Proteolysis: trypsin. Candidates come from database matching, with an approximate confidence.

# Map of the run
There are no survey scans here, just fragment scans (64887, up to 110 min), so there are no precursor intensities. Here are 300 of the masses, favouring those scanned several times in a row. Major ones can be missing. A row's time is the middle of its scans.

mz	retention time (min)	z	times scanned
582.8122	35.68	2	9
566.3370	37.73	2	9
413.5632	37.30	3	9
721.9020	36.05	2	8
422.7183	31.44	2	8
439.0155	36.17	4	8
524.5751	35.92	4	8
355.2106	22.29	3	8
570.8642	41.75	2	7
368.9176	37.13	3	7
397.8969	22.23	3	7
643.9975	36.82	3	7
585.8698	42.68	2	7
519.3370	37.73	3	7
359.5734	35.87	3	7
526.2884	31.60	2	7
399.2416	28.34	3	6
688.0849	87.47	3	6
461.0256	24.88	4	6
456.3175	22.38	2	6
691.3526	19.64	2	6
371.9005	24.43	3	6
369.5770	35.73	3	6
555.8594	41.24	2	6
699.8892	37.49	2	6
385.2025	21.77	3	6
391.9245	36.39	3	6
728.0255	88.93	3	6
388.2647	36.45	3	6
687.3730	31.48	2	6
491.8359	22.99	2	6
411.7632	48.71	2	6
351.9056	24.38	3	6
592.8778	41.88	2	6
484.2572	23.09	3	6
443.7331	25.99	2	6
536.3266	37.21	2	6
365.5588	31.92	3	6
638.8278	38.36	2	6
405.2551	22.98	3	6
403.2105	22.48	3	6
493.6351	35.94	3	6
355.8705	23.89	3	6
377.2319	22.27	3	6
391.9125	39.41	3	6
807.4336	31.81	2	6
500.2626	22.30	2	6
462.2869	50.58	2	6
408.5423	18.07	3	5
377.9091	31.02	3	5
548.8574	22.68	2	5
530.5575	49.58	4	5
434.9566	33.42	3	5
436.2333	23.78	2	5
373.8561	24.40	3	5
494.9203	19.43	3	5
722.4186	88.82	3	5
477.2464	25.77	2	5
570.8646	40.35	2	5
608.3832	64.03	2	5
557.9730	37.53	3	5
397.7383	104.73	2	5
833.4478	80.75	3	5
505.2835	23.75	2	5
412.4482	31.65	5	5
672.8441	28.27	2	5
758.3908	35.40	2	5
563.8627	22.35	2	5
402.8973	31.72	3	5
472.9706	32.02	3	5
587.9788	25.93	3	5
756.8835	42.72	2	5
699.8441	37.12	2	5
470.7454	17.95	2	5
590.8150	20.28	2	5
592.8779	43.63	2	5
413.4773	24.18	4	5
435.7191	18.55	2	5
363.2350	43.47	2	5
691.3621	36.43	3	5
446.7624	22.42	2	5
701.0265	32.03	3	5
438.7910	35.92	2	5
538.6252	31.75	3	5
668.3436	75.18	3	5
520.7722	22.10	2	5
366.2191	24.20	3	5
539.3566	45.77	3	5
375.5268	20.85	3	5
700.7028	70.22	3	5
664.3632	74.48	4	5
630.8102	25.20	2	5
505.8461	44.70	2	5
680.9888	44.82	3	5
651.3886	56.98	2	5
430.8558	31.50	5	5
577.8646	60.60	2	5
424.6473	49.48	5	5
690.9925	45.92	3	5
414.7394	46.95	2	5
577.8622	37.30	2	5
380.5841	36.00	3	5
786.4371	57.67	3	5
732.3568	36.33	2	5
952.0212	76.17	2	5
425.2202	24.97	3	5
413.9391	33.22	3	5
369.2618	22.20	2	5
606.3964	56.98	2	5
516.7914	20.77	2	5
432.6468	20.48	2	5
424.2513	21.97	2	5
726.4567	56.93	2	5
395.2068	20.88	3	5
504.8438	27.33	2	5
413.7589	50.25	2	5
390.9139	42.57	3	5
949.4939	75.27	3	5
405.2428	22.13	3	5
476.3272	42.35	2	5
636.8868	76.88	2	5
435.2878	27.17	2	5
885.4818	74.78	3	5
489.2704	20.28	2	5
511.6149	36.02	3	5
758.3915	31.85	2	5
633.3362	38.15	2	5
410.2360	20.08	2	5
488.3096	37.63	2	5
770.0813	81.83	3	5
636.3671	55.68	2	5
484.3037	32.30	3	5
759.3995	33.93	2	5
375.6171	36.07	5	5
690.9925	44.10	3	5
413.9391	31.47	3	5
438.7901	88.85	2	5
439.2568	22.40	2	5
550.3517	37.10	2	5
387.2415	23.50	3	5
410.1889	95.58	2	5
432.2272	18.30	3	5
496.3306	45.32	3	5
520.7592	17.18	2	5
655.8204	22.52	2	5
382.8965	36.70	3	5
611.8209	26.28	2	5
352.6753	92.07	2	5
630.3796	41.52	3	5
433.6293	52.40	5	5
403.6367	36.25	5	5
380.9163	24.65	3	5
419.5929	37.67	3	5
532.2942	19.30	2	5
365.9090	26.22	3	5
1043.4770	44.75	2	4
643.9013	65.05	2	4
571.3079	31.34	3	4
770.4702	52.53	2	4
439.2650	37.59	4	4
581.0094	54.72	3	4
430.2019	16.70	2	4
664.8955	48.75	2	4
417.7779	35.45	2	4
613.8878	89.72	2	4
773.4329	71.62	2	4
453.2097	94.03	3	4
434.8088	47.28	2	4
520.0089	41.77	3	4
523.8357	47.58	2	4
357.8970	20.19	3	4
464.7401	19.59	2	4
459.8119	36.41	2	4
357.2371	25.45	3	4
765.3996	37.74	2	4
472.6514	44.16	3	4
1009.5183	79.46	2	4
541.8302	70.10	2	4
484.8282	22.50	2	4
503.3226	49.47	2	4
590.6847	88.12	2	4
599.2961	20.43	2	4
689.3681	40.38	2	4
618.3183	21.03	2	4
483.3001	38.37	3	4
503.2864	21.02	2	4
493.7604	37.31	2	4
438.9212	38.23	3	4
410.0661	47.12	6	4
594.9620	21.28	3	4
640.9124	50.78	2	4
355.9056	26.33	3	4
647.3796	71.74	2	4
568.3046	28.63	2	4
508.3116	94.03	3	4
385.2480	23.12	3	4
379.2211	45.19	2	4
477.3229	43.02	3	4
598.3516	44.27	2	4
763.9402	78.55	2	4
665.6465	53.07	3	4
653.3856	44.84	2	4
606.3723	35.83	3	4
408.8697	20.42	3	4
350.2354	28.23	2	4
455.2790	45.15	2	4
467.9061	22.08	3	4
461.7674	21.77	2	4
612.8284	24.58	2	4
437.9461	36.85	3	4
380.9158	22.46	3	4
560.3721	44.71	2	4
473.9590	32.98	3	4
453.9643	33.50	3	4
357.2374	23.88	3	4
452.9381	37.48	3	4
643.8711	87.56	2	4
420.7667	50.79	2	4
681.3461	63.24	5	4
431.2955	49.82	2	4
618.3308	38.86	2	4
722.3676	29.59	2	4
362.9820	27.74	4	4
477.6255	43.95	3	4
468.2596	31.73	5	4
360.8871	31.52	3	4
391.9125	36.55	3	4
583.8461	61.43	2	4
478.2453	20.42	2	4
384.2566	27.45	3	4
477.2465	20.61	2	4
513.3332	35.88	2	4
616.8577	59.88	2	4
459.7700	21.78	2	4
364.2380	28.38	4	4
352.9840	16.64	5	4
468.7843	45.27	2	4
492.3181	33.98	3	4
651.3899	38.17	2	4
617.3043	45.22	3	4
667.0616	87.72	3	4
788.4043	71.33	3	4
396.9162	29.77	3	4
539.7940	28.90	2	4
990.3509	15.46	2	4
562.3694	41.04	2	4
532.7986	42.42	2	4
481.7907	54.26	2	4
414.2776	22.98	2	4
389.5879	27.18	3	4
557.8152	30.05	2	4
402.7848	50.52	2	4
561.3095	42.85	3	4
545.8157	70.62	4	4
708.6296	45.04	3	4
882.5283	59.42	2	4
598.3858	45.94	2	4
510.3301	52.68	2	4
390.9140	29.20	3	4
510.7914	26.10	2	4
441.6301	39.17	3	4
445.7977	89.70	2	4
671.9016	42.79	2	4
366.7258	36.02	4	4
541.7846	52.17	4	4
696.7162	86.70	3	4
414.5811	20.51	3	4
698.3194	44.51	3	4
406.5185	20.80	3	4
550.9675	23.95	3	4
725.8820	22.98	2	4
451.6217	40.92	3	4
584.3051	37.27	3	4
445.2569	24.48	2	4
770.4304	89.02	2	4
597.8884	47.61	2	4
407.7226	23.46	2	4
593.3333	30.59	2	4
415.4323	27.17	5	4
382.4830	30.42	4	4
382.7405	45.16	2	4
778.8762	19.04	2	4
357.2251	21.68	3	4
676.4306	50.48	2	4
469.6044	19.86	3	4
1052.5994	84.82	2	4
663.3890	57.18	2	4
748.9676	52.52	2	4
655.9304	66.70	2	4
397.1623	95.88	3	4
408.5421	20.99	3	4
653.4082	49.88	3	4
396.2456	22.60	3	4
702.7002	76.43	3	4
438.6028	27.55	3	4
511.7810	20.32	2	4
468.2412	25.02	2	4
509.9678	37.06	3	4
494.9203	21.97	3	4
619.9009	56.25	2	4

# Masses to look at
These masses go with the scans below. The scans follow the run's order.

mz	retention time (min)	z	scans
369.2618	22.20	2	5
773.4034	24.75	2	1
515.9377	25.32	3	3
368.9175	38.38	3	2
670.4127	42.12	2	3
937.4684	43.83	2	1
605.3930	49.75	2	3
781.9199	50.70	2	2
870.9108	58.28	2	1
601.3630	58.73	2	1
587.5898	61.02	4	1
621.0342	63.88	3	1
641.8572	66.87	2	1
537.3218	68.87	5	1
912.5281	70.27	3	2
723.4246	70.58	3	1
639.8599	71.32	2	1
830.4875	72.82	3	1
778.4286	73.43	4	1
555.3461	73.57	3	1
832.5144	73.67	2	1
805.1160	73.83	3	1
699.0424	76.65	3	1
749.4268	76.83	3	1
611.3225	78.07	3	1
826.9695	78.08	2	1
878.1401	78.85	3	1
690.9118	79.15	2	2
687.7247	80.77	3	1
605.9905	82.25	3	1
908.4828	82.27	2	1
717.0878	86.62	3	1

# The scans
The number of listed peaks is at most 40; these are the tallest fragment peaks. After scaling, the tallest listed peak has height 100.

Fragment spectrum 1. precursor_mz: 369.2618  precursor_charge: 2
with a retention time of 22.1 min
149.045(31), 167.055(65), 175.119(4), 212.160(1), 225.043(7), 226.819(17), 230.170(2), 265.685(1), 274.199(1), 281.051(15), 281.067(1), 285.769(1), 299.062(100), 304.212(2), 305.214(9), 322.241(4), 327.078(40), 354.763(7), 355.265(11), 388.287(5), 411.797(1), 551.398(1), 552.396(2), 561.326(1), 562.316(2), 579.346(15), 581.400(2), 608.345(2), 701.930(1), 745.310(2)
Best match: not identified

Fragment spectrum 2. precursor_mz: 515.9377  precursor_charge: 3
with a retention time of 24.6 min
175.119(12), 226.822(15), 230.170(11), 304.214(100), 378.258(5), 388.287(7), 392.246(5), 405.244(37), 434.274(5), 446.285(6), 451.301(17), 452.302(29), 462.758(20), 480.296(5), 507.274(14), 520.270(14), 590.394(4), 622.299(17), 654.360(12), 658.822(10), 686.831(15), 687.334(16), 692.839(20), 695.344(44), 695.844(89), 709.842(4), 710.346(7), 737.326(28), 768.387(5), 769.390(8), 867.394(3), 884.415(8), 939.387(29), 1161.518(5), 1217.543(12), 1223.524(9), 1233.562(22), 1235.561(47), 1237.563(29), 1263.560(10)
Best match: (tmtpro)-SDDDSDK(tmtpro)R
Reliability: near certain, 99%
Ion assignments: 175.119 y1 +R, 304.214 y2^2+ +K(tmtpro), 405.244 y4^2+ +SD, 462.758 y5^2+ +D, 520.270 y6^2+ +D, 392.246 b1 +(tmtpro)-S, 507.274 b2 +D, 622.299 b3 +D, 737.326 b4 +D, 939.387 b6 +SD, 590.394 y2-17

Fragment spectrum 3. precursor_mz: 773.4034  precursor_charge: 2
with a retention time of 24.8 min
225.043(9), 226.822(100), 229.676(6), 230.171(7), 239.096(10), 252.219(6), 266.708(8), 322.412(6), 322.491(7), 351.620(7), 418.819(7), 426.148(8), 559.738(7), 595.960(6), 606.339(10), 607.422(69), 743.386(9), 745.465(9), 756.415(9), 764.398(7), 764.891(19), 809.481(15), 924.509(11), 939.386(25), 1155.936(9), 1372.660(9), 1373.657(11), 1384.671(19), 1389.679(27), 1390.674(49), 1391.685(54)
Best match: (tmtpro)-SDDDSDK(tmtpro)R
Reliability: very likely, 90%
Ion assignments: 607.422 y2 +K(tmtpro)R, 809.481 y4 +SD, 924.509 y5 +D, 939.386 b6, 764.398 p-18^2+, 764.891 p-17^2+

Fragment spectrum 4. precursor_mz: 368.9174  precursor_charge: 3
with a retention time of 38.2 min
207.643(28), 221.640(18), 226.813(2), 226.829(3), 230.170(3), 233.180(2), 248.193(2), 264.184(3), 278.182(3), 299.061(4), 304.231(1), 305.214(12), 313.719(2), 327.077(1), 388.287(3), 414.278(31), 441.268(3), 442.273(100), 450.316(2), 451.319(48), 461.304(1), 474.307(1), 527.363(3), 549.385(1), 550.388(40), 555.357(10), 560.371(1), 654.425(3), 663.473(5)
Best match: ITRAIVK(tmtpro)
Reliability: likely, 65%
Other contenders: something else [long shot, 35%]
Ion assignments: 451.319 y1 +K(tmtpro), 550.388 y2 +V, 663.473 y3 +I, 442.273 b4, 221.640 b4^2+, 555.357 b5 +I, 278.182 b5^2+, 654.425 b6 +V, 414.278 a4, 527.363 a5, 305.214 tag ion

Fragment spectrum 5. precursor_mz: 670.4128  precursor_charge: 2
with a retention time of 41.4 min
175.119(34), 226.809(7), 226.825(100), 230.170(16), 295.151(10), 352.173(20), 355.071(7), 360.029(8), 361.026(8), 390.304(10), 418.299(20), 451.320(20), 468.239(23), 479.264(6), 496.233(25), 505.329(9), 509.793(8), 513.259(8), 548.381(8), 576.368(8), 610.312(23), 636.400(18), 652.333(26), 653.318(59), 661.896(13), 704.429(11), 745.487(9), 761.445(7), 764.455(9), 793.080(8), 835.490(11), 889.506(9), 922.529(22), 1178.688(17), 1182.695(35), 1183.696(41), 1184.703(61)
Best match: (tmtpro)-LSAQGQK(tmtpro)
Reliability: near certain, 99%
Ion assignments: 451.320 y1 +K(tmtpro), 636.400 y3 +GQ, 764.455 y4 +Q, 835.490 y5 +A, 922.529 y6 +S, 418.299 b1 +(tmtpro)-L, 505.329 b2 +S, 576.368 b3 +A, 704.429 b4 +Q, 761.445 b5 +G, 889.506 b6 +Q, 390.304 a1, 661.896 p-17^2+

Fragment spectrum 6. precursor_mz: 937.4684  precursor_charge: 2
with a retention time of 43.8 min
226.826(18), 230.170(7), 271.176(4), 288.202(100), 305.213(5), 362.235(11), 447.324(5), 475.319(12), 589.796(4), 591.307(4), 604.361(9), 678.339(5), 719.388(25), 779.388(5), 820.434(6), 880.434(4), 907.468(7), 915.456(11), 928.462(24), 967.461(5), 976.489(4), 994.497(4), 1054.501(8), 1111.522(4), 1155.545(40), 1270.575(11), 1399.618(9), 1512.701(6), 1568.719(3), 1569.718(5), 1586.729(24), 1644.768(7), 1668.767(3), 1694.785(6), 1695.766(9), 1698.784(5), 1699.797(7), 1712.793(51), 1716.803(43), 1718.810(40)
Best match: (tmtpro)-GIEDTSSTTSTSDLR
Reliability: near certain, 99%
Ion assignments: 288.202 y2 +LR, 591.307 y5 +TSD, 678.339 y6 +S, 779.388 y7 +T, 880.434 y8 +T, 967.461 y9 +S, 1054.501 y10 +S, 1155.545 y11 +T, 1270.575 y12 +D, 1399.618 y13 +E, 1512.701 y14 +I, 362.235 b1 +(tmtpro)-G, 475.319 b2 +I, 604.361 b3 +E, 719.388 b4 +D, 820.434 b5 +T, 907.468 b6 +S, 994.497 b7 +S, 1586.729 b13, 271.176 y2-17, 976.489 b7-18, 1568.719 b13-18, 447.324 a2, 928.462 p-18^2+, 305.213 tag ion, 1569.718 b13-18 isotope

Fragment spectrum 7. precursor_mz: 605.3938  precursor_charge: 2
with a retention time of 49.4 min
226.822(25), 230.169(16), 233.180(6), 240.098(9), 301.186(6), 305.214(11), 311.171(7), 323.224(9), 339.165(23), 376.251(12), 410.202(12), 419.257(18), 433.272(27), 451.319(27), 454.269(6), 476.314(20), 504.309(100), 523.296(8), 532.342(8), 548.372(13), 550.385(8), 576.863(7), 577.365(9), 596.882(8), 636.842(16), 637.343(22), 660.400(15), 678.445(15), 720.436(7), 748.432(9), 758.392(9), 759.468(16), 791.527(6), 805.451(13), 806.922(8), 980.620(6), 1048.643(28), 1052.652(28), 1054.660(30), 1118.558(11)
Best match: (tmtpro)-GGLGAVK(tmtpro)
Reliability: very likely, 90%
Ion assignments: 451.319 y1 +K(tmtpro), 550.385 y2 +V, 678.445 y4 +GA, 791.527 y5 +L, 419.257 b2 +(tmtpro)-GG, 532.342 b3 +L, 660.400 b5 +GA, 759.468 b6 +V, 596.882 p-17^2+, 305.214 tag ion

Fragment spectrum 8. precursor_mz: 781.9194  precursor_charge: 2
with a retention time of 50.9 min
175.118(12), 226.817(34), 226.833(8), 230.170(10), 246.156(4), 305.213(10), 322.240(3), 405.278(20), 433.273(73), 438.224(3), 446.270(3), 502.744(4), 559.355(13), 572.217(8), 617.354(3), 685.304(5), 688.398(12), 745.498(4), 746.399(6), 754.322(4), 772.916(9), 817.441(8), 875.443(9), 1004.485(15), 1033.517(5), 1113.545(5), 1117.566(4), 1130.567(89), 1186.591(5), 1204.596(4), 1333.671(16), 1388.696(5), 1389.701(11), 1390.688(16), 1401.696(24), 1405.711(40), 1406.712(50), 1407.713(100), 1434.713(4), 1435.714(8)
Best match: (tmtpro)-QPSQ(deam)EELSIAR
Reliability: near certain, 99%
Ion assignments: 175.118 y1 +R, 246.156 y2 +A, 446.270 y4 +SI, 559.355 y5 +L, 688.398 y6 +E, 817.441 y7 +E, 1033.517 y9 +SQ(deam), 1130.567 y10 +P, 433.273 b1 +(tmtpro)-Q, 617.354 b3 +PS, 746.399 b4 +Q(deam), 875.443 b5 +E, 1004.485 b6 +E, 1117.566 b7 +L, 1204.596 b8 +S, 1113.545 y10-17, 1186.591 b8-18, 405.278 a1, 772.916 p-18^2+, 572.217 PSQ(deam)EE internal, 685.304 PSQ(deam)EEL internal, 305.213 tag ion

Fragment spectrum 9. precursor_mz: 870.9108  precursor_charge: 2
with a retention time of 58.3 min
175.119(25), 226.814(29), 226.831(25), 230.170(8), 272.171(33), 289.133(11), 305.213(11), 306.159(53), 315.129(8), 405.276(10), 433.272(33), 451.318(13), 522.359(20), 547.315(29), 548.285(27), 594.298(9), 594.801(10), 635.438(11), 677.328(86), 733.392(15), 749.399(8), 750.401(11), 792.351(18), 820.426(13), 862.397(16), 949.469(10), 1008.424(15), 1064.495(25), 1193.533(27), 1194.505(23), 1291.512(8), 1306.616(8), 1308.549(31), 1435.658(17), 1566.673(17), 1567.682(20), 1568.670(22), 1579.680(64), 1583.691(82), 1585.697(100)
Best match: (tmtpro)-QNWSEDEIEMR
Reliability: near certain, 99%
Ion assignments: 175.119 y1 +R, 306.159 y2 +M, 548.285 y4 +IE, 677.328 y5 +E, 792.351 y6 +D, 1008.424 y8 +SE, 1194.505 y9 +W, 1308.549 y10 +N, 433.272 b1 +(tmtpro)-Q, 547.315 b2 +N, 733.392 b3 +W, 820.426 b4 +S, 949.469 b5 +E, 1064.495 b6 +D, 1193.533 b7 +E, 1306.616 b8 +I, 1435.658 b9 +E, 289.133 y2-17, 1291.512 y10-17, 405.276 a1, 862.397 p-17^2+, 305.213 tag ion

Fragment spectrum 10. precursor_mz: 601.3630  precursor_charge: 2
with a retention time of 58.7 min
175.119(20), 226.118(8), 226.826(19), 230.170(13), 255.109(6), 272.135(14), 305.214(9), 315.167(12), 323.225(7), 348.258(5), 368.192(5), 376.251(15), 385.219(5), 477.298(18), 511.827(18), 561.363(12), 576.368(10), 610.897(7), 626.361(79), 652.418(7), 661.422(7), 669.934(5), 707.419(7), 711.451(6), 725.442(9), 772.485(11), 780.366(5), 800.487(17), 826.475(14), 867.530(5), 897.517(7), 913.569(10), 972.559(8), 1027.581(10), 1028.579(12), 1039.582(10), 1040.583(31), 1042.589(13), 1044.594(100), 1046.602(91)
Best match: (tmtpro)-ATVE(-h2o)LLNR
Reliability: very likely, 90%
Ion assignments: 175.119 y1 +R, 626.361 y5, 826.475 y7 +TV, 376.251 b1 +(tmtpro)-A, 477.298 b2 +T, 576.368 b3 +V, 800.487 b5 +E(-h2o)L, 913.569 b6 +L, 272.135 y2-17, 385.219 y3-17, 707.419 y6-18, 348.258 a1, 772.485 a5, 305.214 tag ion

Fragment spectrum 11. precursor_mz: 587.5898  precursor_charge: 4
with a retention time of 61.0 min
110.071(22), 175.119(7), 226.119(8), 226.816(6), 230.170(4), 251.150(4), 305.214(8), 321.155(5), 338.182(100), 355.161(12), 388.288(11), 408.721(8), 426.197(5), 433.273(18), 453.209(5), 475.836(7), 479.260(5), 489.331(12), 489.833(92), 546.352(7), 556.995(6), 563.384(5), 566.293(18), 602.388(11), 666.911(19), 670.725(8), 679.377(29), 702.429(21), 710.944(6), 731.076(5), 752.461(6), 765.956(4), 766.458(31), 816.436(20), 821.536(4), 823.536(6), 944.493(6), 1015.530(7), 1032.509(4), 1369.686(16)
Best match: (tmtpro)-QLK(tmtpro)PQEAQHLLDYR
Reliability: near certain, 99%
Ion assignments: 175.119 y1 +R, 338.182 y2 +Y, 453.209 y3 +D, 566.293 y4 +L, 679.377 y5 +L, 816.436 y6 +H, 408.721 y6^2+, 944.493 y7 +Q, 1015.530 y8 +A, 1369.686 y11 +PQE, 433.273 b1 +(tmtpro)-Q, 546.352 b2 +L, 489.833 b3^2+ +K(tmtpro), 602.388 b5^2+ +PQ, 666.911 b6^2+ +E, 702.429 b7^2+ +A, 766.458 b8^2+ +Q, 556.995 b9^3+ +H, 670.725 b12^3+ +LLD, 321.155 y2-17, 226.119 PQ internal, 251.150 HL internal, 355.161 PQE internal, 426.197 PQEA internal, 479.260 HLLD internal, 110.071 H immonium, 305.214 tag ion

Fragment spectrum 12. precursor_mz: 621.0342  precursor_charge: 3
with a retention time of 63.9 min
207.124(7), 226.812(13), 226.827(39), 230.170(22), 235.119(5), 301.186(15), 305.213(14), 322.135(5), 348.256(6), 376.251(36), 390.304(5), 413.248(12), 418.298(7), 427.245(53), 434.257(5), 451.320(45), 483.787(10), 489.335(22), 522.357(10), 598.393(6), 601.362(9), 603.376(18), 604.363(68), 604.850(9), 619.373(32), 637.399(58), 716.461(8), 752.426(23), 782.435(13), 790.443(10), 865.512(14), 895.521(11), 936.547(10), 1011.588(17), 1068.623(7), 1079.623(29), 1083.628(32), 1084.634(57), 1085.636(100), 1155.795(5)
Best match: (tmtpro)-NVTPHIIEMAK(tmtpro)
Reliability: near certain, 99%
Ion assignments: 451.320 y1 +K(tmtpro), 522.357 y2 +A, 782.435 y4 +EM, 895.521 y5 +I, 619.373 b3 +(tmtpro)-NVT, 427.245 b5^2+ +PH, 483.787 b6^2+ +I, 604.850 b8^2+ +IE, 601.362 b3-18, 305.213 tag ion

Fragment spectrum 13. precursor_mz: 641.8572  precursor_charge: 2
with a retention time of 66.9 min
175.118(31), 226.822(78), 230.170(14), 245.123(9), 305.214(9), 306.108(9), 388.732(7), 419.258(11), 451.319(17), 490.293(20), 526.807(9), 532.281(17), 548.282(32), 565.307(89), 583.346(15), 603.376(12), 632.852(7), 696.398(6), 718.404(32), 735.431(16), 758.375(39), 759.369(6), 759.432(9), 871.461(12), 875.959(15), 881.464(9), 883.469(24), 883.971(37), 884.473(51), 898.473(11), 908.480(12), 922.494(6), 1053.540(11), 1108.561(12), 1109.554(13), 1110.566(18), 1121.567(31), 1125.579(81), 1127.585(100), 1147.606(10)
Best match: (tmtpro)-NAIDW(kyn)LSR
Reliability: very likely, 90%
Ion assignments: 175.118 y1 +R, 565.307 y4 +W(kyn)LS, 419.258 b1 +(tmtpro)-N, 490.293 b2 +A, 603.376 b3 +I, 718.404 b4 +D, 908.480 b5 +W(kyn), 245.123 y2-17, 548.282 y4-17, 632.852 p-18^2+, 305.214 tag ion

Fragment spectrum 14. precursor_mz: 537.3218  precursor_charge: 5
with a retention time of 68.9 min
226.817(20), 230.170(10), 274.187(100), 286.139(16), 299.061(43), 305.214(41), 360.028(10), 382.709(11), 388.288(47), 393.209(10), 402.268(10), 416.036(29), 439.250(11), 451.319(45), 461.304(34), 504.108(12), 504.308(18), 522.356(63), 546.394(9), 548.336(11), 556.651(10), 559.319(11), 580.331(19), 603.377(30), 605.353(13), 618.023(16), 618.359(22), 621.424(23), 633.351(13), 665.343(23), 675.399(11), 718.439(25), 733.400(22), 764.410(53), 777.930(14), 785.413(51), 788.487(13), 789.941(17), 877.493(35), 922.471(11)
Best match: LK(tmtpro)DGLLAIAEK(tmtpro)HPEIGDVR
Reliability: near certain, 99%
Ion assignments: 274.187 y2 +VR, 559.319 y5 +IGD, 785.413 y7 +PE, 393.209 y7^2+, 922.471 y8 +H, 777.930 y11^2+ +AEK(tmtpro), 556.651 y12^3+ +I, 580.331 y13^3+ +A, 618.023 y14^3+ +L, 546.394 b2 +LK(tmtpro), 718.439 b4 +DG, 733.400 y10-18^2+, 286.139 DGL internal, 605.353 K(tmtpro)DG internal, 305.214 tag ion, 618.359 y14^3+ isotope

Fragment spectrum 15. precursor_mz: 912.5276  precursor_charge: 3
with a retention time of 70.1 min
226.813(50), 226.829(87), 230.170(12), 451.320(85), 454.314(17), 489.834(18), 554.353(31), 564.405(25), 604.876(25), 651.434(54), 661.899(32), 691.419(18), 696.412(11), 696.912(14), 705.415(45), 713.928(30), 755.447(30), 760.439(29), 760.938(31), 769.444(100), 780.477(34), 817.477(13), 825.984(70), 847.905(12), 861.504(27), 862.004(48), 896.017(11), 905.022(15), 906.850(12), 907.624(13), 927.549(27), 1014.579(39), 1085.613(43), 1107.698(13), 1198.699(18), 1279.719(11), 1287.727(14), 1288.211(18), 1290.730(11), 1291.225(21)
Best match: (tmtpro)-K(tmtpro)AVAETNSQLASFESIK(tmtpro)
Reliability: near certain, 99%
Ion assignments: 451.320 y1 +K(tmtpro), 564.405 y2 +I, 651.434 y3 +S, 780.477 y4 +E, 927.549 y5 +F, 1014.579 y6 +S, 1085.613 y7 +A, 1198.699 y8 +L, 907.624 b3 +(tmtpro)-K(tmtpro)AV, 454.314 b3^2+, 489.834 b4^2+ +A, 1107.698 b5 +E, 554.353 b5^2+, 604.876 b6^2+ +T, 661.899 b7^2+ +N, 705.415 b8^2+ +S, 769.444 b9^2+ +Q, 825.984 b10^2+ +L, 861.504 b11^2+ +A, 905.022 b12^2+ +S, 696.412 b8-18^2+, 760.439 b9-18^2+, 760.938 b9-17^2+, 817.477 b10-17^2+, 896.017 b12-18^2+, 906.850 p-17^3+, 696.912 b8-18^2+ isotope, 862.004 b11^2+ isotope

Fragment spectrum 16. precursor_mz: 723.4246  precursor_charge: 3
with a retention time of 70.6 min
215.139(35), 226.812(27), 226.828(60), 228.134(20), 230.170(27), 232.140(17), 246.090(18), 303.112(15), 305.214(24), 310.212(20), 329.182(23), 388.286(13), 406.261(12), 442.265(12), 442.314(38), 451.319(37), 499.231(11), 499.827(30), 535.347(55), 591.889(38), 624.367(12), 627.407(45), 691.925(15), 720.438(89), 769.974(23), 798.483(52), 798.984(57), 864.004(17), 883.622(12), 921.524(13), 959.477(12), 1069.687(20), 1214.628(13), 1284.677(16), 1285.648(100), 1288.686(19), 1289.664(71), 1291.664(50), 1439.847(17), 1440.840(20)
Best match: ITLNMGVGEAIADK(tmtpro)K(tmtpro)
Reliability: near certain, 99%
Ion assignments: 451.319 y1 +K(tmtpro), 883.622 y2 +K(tmtpro), 442.314 y2^2+, 499.827 y3^2+ +D, 1069.687 y4 +A, 535.347 y4^2+, 591.889 y5^2+ +I, 627.407 y6^2+ +A, 691.925 y7^2+ +E, 720.438 y8^2+ +G, 769.974 y9^2+ +V, 798.483 y10^2+ +G, 864.004 y11^2+ +M, 215.139 b2 +IT, 442.265 b4 +LN, 1285.648 b13, 310.212 b3-18, 228.134 LN internal, 246.090 NM internal, 303.112 NMG internal, 329.182 TLN internal, 305.214 tag ion, 798.984 y10^2+ isotope

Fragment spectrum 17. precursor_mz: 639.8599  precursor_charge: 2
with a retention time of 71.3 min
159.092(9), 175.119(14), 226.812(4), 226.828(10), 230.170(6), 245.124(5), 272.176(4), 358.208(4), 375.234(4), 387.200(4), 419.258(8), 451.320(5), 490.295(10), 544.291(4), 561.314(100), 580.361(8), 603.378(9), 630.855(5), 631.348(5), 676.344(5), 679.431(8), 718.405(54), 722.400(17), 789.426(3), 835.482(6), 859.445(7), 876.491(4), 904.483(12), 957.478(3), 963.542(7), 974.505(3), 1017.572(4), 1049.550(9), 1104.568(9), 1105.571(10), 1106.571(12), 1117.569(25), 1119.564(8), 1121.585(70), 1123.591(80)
Against scan 13, this peptide measures about 3.99 Da lighter. Recurring here: that scan's b1, b2, b3, b4 and y1. Moved by the same mass: scan 13's b5 to 904.483, y4 to 561.314.
Best match: (tmtpro)-NAIDWLSR
Reliability: near certain, 99%
Ion assignments: 175.119 y1 +R, 375.234 y3 +LS, 561.314 y4 +W, 676.344 y5 +D, 789.426 y6 +I, 419.258 b1 +(tmtpro)-N, 490.295 b2 +A, 603.378 b3 +I, 718.405 b4 +D, 904.483 b5 +W, 1017.572 b6 +L, 245.124 y2-17, 358.208 y3-17, 544.291 y4-17, 876.491 a5, 630.855 p-18^2+, 631.348 p-17^2+, 387.200 WLS internal, 159.092 W immonium
Probably mixed in: (tmtpro)-TTASGLQYIVEK(tmtpro), 3+, precursor 640.04. Ions: 451.320 y1, 580.361 y2, 679.431 y3, 722.400 b5, 835.482 b6, 963.542 b7

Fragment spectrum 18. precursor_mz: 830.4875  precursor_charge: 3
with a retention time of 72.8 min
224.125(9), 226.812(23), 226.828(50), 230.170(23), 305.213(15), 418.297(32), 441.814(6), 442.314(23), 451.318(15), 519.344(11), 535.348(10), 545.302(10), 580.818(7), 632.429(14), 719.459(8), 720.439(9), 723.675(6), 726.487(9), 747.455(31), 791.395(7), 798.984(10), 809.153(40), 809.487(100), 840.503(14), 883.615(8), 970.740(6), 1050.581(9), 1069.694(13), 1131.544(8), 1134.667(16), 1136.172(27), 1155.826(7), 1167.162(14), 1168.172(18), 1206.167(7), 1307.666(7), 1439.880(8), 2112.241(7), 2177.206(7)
Relative to scan 16, this peptide measures about 321.19 Da heavier. Shared peaks include scan 16's y1, y2, y2^2+, y4, y4^2+ and y8^2+.
Best match: (tmtpro)-ITLN(deam)M(ox)GVGEAIADK(tmtpro)K(tmtpro)
Reliability: near certain, 99%
Ion assignments: 451.318 y1 +K(tmtpro), 883.615 y2 +K(tmtpro), 442.314 y2^2+, 1069.694 y4 +AD, 535.348 y4^2+, 1439.880 y8, 720.439 y8^2+, 418.297 b1 +(tmtpro)-I, 519.344 b2 +T, 632.429 b3 +L, 747.455 b4 +N(deam), 1050.581 b7 +M(ox)GV, 1307.666 b10 +GEA, 719.459 a4, 809.153 p-64^3+, 305.213 tag ion, 809.487 p-64^3+ isotope

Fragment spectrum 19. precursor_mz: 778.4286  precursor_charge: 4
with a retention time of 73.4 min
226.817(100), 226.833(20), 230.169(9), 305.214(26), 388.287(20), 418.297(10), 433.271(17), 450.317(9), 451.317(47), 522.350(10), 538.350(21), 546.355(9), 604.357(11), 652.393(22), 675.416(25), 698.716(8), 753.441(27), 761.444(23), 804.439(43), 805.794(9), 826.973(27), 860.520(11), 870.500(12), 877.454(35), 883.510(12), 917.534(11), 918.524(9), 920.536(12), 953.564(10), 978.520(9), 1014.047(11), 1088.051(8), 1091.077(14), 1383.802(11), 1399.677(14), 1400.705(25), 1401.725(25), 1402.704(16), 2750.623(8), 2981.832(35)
Best match: (tmtpro)-IADEAITSDK(tmtpro)LM(ox)NMSITNSK(tmtpro)
Reliability: very likely, 85%
Other contenders: (tmtpro)-IADEAITSDK(tmtpro)LMNM(ox)SITNSK(tmtpro) [long shot, 15%]
Ion assignments (first sequence): 451.317 y1 +K(tmtpro), 538.350 y2 +S, 652.393 y3 +N, 753.441 y4 +T, 953.564 y6 +SI, 418.297 b1 +(tmtpro)-I, 604.357 b3 +AD, 804.439 b5 +EA, 917.534 b6 +I, 826.973 b10^2+, 883.510 b11^2+ +L, 1014.047 b13^2+ +M(ox)N, 305.214 tag ion

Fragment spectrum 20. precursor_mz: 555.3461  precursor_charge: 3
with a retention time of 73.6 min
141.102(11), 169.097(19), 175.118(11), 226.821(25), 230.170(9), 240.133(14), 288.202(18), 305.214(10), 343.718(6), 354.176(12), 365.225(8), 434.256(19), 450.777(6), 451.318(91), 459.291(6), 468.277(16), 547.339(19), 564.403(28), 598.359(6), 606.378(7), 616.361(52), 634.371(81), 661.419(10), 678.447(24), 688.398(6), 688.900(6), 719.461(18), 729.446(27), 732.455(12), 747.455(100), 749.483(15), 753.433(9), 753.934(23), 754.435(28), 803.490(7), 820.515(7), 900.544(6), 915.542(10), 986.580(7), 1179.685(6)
Best match: (tmtpro)-ELSLPAANLK(tmtpro)
Reliability: near certain, 99%
Ion assignments: 451.318 y1 +K(tmtpro), 564.403 y2 +L, 678.447 y3 +N, 749.483 y4 +A, 820.515 y5 +A, 459.291 y6^2+ +P, 434.256 b1 +(tmtpro)-E, 547.339 b2 +L, 634.371 b3 +S, 747.455 b4 +L, 915.542 b6 +PA, 986.580 b7 +A, 661.419 y3-17, 732.455 y4-17, 803.490 y5-17, 900.544 y6-17, 450.777 y6-17^2+, 616.361 b3-18, 729.446 b4-18, 606.378 a3, 719.461 a4, 141.102 PA-28 internal, 169.097 PA internal, 240.133 PAA internal, 354.176 PAAN internal, 305.214 tag ion

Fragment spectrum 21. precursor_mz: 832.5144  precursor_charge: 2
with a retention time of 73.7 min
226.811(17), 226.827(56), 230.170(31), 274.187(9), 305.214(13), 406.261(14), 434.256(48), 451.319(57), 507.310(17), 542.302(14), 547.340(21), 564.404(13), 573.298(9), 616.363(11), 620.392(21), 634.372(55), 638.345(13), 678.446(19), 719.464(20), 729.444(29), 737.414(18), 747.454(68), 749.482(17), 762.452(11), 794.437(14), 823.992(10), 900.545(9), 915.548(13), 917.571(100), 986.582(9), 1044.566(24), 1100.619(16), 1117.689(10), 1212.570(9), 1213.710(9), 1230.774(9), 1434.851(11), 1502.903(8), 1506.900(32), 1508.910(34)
Same neutral mass as scan 20, in a different charge state and at about the same time. Recurring here: scan 20's b3, b4, b6, b7, y1, y2, y3 and y4.
Best match: (tmtpro)-ELSLPAANLK(tmtpro)
Reliability: near certain, 99%
Ion assignments: 451.319 y1 +K(tmtpro), 564.404 y2 +L, 678.446 y3 +N, 749.482 y4 +A, 917.571 y6 +PA, 1117.689 y8 +SL, 1230.774 y9 +L, 434.256 b1 +(tmtpro)-E, 547.340 b2 +L, 634.372 b3 +S, 747.454 b4 +L, 915.548 b6 +PA, 986.582 b7 +A, 1100.619 b8 +N, 1213.710 b9 +L, 900.545 y6-17, 616.363 b3-18, 729.444 b4-18, 406.261 a1, 719.464 a4, 823.992 p-17^2+, 305.214 tag ion
Probably mixed in: (tmtpro)-DAFVGPTLIAYSM(ox)EHPGAAAR, 3+, precursor 832.09. Ions: 542.302 y6, 638.345 b3, 737.414 b4, 794.437 b5

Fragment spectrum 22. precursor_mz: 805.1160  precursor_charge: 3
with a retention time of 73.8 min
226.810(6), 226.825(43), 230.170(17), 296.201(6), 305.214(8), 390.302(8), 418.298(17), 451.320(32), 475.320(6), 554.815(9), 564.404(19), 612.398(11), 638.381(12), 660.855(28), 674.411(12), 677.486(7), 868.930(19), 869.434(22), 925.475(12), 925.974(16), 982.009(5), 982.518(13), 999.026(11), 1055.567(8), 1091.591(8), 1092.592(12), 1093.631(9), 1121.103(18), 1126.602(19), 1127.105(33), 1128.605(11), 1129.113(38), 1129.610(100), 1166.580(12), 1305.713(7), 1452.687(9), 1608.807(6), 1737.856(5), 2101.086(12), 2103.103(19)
Best match: (tmtpro)-LGYWQRPDATDEIIK(tmtpro)
Reliability: near certain, 99%
Ion assignments: 451.320 y1 +K(tmtpro), 564.404 y2 +I, 677.486 y3 +I, 1093.631 y7, 1305.713 y9 +PD, 418.298 b1 +(tmtpro)-L, 475.320 b2 +G, 638.381 b3 +Y, 554.815 b6^2+ +WQR, 660.855 b8^2+ +PD, 868.930 b12^2+, 925.475 b13^2+ +I, 982.009 b14^2+ +I, 1091.591 b6-17, 390.302 a1, 305.214 tag ion, 869.434 b12^2+ isotope, 925.974 b13^2+ isotope

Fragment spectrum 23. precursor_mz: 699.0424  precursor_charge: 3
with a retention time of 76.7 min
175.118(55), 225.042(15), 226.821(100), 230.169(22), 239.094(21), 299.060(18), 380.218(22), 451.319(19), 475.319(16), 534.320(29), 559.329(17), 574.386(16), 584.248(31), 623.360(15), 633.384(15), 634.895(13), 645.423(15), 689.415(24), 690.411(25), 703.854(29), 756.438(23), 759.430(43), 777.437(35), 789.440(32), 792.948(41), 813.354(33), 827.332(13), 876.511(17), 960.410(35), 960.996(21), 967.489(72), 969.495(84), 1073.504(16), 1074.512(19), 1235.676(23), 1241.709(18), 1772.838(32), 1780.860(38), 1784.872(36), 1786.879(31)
Best match: (tmtpro)-GLVDK(tmtpro)FNEYMDR
Reliability: near certain, 99%
Ion assignments: 175.118 y1 +R, 584.248 y4 +YMD, 827.332 y6 +NE, 703.854 y8^2+ +K(tmtpro)F, 475.319 b2 +(tmtpro)-GL, 574.386 b3 +V, 689.415 b4 +D, 634.895 b6^2+ +K(tmtpro)F, 756.438 b8^2+ +NE, 960.996 b11^2+ +YMD

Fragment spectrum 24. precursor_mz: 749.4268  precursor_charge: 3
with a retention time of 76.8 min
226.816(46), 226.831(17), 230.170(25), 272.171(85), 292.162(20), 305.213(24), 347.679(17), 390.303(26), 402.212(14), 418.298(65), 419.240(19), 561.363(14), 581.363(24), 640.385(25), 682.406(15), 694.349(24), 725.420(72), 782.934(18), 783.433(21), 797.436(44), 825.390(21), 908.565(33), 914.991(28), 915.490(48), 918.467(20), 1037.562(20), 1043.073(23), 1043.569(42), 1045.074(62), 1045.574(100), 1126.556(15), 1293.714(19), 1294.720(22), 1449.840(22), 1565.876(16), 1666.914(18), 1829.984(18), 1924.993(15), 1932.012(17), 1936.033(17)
Best match: (tmtpro)-IYTN(deam)AEELVGK(tmtpro)PFR
Reliability: near certain, 99%
Ion assignments: 419.240 y3 +PFR, 908.565 y5 +GK(tmtpro), 1449.840 y10, 725.420 y10^2+, 782.934 y11^2+ +N(deam), 914.991 y13^2+ +YT, 418.298 b1 +(tmtpro)-I, 581.363 b2 +Y, 682.406 b3 +T, 797.436 b4 +N(deam), 1126.556 b7 +AEE, 402.212 y3-17, 390.303 a1, 305.213 tag ion, 783.433 y11^2+ isotope, 915.490 y13^2+ isotope

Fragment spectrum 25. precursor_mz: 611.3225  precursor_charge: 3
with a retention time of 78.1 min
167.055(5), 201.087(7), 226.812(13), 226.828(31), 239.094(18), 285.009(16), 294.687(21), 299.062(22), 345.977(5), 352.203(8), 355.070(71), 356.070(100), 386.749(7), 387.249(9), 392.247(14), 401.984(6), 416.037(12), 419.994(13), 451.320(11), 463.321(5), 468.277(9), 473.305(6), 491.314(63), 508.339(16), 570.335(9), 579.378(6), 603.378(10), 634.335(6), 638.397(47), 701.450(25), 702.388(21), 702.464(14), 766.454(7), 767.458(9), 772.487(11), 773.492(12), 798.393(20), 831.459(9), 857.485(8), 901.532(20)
Best match: (tmtpro)-YTNDLSSILM(ox)QAR
Reliability: very likely, 90%
Ion assignments: 634.335 y5, 468.277 b1 +(tmtpro)-Y, 798.393 b4 +TND, 570.335 y5-64, 857.485 y8-64

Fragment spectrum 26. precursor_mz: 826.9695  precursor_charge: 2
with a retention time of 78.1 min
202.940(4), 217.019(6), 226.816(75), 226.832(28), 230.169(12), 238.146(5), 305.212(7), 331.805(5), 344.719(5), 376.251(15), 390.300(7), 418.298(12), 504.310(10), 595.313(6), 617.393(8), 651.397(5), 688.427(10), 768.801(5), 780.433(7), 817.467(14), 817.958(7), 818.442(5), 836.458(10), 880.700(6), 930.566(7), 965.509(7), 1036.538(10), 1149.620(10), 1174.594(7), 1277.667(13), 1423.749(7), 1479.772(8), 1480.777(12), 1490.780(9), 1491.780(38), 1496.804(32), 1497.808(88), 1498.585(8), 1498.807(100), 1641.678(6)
Best match: (tmtpro)-AQIAELQSFVSR
Reliability: near certain, 99%
Ion assignments: 595.313 y5, 836.458 y7 +LQ, 965.509 y8 +E, 1036.538 y9 +A, 1149.620 y10 +I, 1277.667 y11 +Q, 376.251 b1 +(tmtpro)-A, 504.310 b2 +Q, 617.393 b3 +I, 688.427 b4 +A, 817.467 b5 +E, 930.566 b6 +L, 817.958 p-18^2+, 818.442 p-17^2+, 305.212 tag ion

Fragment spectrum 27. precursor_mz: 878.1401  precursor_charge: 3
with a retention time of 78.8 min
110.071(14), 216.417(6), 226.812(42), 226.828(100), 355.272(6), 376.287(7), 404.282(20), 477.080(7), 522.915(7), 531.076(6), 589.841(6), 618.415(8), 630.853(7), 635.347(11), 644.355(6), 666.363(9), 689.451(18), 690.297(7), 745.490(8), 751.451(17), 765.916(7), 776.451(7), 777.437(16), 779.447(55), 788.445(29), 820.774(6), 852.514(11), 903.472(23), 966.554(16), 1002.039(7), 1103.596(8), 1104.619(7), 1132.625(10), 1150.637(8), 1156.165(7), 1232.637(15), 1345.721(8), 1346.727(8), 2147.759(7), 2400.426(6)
Best match: (tmtpro)-VTLAYNPSHLETVN(deam)AVALGMAR
Reliability: near certain, 99%
Ion assignments: 788.445 y8, 903.472 y9 +N(deam), 1103.596 y11 +TV, 1232.637 y12 +E, 1345.721 y13 +L, 404.282 b1 +(tmtpro)-V, 618.415 b3 +TL, 689.451 b4 +A, 852.514 b5 +Y, 966.554 b6 +N, 1150.637 b8 +PS, 644.355 b9^2+ +H, 1132.625 b8-18, 635.347 b9-18^2+, 376.287 a1, 110.071 H immonium, 1346.727 y13 isotope

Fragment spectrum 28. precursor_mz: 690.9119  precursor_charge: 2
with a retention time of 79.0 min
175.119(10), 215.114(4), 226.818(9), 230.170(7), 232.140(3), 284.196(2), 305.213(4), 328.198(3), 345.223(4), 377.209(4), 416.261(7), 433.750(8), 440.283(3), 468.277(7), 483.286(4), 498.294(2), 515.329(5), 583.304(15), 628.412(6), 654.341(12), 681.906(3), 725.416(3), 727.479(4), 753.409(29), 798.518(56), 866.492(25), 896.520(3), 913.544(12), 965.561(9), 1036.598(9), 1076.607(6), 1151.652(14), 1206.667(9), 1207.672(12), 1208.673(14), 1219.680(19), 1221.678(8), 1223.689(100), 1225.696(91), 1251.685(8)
Best match: (tmtpro)-YDAVLVAIGR
Reliability: near certain, 99%
Ion assignments: 175.119 y1 +R, 232.140 y2 +G, 345.223 y3 +I, 416.261 y4 +A, 515.329 y5 +V, 628.412 y6 +L, 727.479 y7 +V, 798.518 y8 +A, 913.544 y9 +D, 468.277 b1 +(tmtpro)-Y, 583.304 b2 +D, 654.341 b3 +A, 753.409 b4 +V, 866.492 b5 +L, 965.561 b6 +V, 1036.598 b7 +A, 215.114 y2-17, 328.198 y3-17, 896.520 y9-17, 440.283 a1, 725.416 a4, 681.906 p-18^2+, 284.196 AVL internal, 305.213 tag ion

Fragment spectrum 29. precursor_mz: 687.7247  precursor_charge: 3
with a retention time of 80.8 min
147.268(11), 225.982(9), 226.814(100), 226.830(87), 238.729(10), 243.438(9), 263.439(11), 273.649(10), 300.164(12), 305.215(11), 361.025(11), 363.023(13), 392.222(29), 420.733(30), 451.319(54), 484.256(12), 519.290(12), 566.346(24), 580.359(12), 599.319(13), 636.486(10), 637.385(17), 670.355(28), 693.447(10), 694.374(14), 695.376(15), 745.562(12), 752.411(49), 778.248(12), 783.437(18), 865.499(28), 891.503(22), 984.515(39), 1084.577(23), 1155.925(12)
Best match: (tmtpro)-FM(ox)ALGSGVIIDADK(tmtpro)
Reliability: near certain, 99%
Ion assignments: 451.319 y1 +K(tmtpro), 566.346 y2 +D, 637.385 y3 +A, 752.411 y4 +D, 865.499 y5 +I, 599.319 b2 +(tmtpro)-FM(ox), 670.355 b3 +A, 783.437 b4 +L, 984.515 b7 +GSG, 305.215 tag ion

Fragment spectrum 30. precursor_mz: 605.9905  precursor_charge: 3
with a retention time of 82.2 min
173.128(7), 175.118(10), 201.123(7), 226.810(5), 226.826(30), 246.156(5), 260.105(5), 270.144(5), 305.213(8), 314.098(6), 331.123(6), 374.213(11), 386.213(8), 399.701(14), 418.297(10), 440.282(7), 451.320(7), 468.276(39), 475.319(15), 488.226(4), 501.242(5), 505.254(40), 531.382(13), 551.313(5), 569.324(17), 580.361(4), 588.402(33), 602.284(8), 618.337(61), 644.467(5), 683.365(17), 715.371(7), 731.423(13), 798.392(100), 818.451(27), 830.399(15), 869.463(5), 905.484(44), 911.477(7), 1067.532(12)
Compared with scan 25, the neutral mass is about 16.00 Da lighter. Recurring here: scan 25's b1 and b4. Shifted by that mass: that scan's y5 to 618.337.
Best match: (tmtpro)-YTNDLSSILMQAR
Reliability: near certain, 99%
Ion assignments: 175.118 y1 +R, 246.156 y2 +A, 374.213 y3 +Q, 505.254 y4 +M, 618.337 y5 +L, 731.423 y6 +I, 818.451 y7 +S, 905.484 y8 +S, 468.276 b1 +(tmtpro)-Y, 569.324 b2 +T, 683.365 b3 +N, 798.392 b4 +D, 911.477 b5 +L, 488.226 y4-17, 551.313 b2-18, 1067.532 b7-18, 440.282 a1, 173.128 LS-28 internal, 201.123 LS internal, 260.105 MQ internal, 331.123 TND internal, 305.213 tag ion

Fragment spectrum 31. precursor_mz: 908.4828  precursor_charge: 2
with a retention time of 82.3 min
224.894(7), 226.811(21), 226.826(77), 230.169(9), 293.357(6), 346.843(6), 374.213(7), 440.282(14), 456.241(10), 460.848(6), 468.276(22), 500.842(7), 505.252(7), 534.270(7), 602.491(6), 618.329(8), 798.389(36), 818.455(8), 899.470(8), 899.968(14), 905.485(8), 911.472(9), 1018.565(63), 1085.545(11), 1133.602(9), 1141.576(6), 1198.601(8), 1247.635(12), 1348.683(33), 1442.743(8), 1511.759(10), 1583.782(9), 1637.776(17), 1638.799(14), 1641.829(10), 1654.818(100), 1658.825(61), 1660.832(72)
The same neutral mass as scan 30, at another charge and at about the same time. The peaks in common include scan 30's b1, b4, b5, y3, y4, y5, y7 and y8.
Best match: (tmtpro)-YTNDLSSILMQAR
Reliability: near certain, 99%
Ion assignments: 374.213 y3 +QAR, 505.252 y4 +M, 618.329 y5 +L, 818.455 y7 +SI, 905.485 y8 +S, 1018.565 y9 +L, 1133.602 y10 +D, 1247.635 y11 +N, 1348.683 y12 +T, 468.276 b1 +(tmtpro)-Y, 798.389 b4 +TND, 911.472 b5 +L, 1085.545 b7 +SS, 1442.743 b10 +ILM, 1641.829 b12 +QA, 440.282 a1, 899.470 p-18^2+, 899.968 p-17^2+

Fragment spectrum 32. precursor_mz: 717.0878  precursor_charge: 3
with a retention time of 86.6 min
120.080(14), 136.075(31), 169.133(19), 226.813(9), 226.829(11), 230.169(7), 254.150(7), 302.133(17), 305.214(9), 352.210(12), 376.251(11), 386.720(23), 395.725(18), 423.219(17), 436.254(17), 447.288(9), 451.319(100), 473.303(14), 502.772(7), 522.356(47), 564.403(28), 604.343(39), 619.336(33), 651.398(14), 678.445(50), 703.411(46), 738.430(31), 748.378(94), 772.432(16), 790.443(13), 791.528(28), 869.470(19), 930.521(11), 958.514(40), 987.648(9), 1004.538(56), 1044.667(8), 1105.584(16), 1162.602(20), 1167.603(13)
Best match: (tmtpro)-AAGDEPLFGPVLNIK(tmtpro)
Reliability: near certain, 99%
Ion assignments: 451.319 y1 +K(tmtpro), 564.403 y2 +I, 678.445 y3 +N, 791.528 y4 +L, 987.648 y6 +PV, 1044.667 y7 +G, 376.251 b1 +(tmtpro)-A, 447.288 b2 +A, 619.336 b4 +GD, 748.378 b5 +E, 958.514 b7 +PL, 1105.584 b8 +F, 1162.602 b9 +G, 930.521 a7, 254.150 GPV internal, 120.080 F immonium, 305.214 tag ion

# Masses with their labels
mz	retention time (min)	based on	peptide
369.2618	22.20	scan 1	not assigned
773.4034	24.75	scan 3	(tmtpro)-SDDDSDK(tmtpro)R
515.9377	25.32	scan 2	(tmtpro)-SDDDSDK(tmtpro)R
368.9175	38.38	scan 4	ITRAIVK(tmtpro) (uncertain)
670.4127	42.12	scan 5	(tmtpro)-LSAQGQK(tmtpro)
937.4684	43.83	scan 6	(tmtpro)-GIEDTSSTTSTSDLR
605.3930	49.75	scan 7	(tmtpro)-GGLGAVK(tmtpro)
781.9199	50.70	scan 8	(tmtpro)-QPSQ(deam)EELSIAR
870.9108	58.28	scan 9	(tmtpro)-QNWSEDEIEMR
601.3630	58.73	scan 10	(tmtpro)-ATVE(-h2o)LLNR
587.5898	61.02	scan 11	(tmtpro)-QLK(tmtpro)PQEAQHLLDYR
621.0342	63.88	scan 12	(tmtpro)-NVTPHIIEMAK(tmtpro)
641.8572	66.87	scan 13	(tmtpro)-NAIDW(kyn)LSR
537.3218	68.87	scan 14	LK(tmtpro)DGLLAIAEK(tmtpro)HPEIGDVR
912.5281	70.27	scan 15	(tmtpro)-K(tmtpro)AVAETNSQLASFESIK(tmtpro)
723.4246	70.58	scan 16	ITLNMGVGEAIADK(tmtpro)K(tmtpro)
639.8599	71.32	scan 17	(tmtpro)-NAIDWLSR
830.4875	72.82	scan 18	(tmtpro)-ITLN(deam)M(ox)GVGEAIADK(tmtpro)K(tmtpro)
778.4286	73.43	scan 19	(tmtpro)-IADEAITSDK(tmtpro)LM(ox)NMSITNSK(tmtpro) (site uncertain)
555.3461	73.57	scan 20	(tmtpro)-ELSLPAANLK(tmtpro)
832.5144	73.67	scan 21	(tmtpro)-ELSLPAANLK(tmtpro)
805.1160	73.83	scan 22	(tmtpro)-LGYWQRPDATDEIIK(tmtpro)
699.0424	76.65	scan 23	(tmtpro)-GLVDK(tmtpro)FNEYMDR
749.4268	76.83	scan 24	(tmtpro)-IYTN(deam)AEELVGK(tmtpro)PFR
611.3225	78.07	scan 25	(tmtpro)-YTNDLSSILM(ox)QAR
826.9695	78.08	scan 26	(tmtpro)-AQIAELQSFVSR
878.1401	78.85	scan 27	(tmtpro)-VTLAYNPSHLETVN(deam)AVALGMAR
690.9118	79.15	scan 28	(tmtpro)-YDAVLVAIGR
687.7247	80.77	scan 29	(tmtpro)-FM(ox)ALGSGVIIDADK(tmtpro)
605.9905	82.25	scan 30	(tmtpro)-YTNDLSSILMQAR
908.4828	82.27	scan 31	(tmtpro)-YTNDLSSILMQAR
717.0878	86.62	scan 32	(tmtpro)-AAGDEPLFGPVLNIK(tmtpro)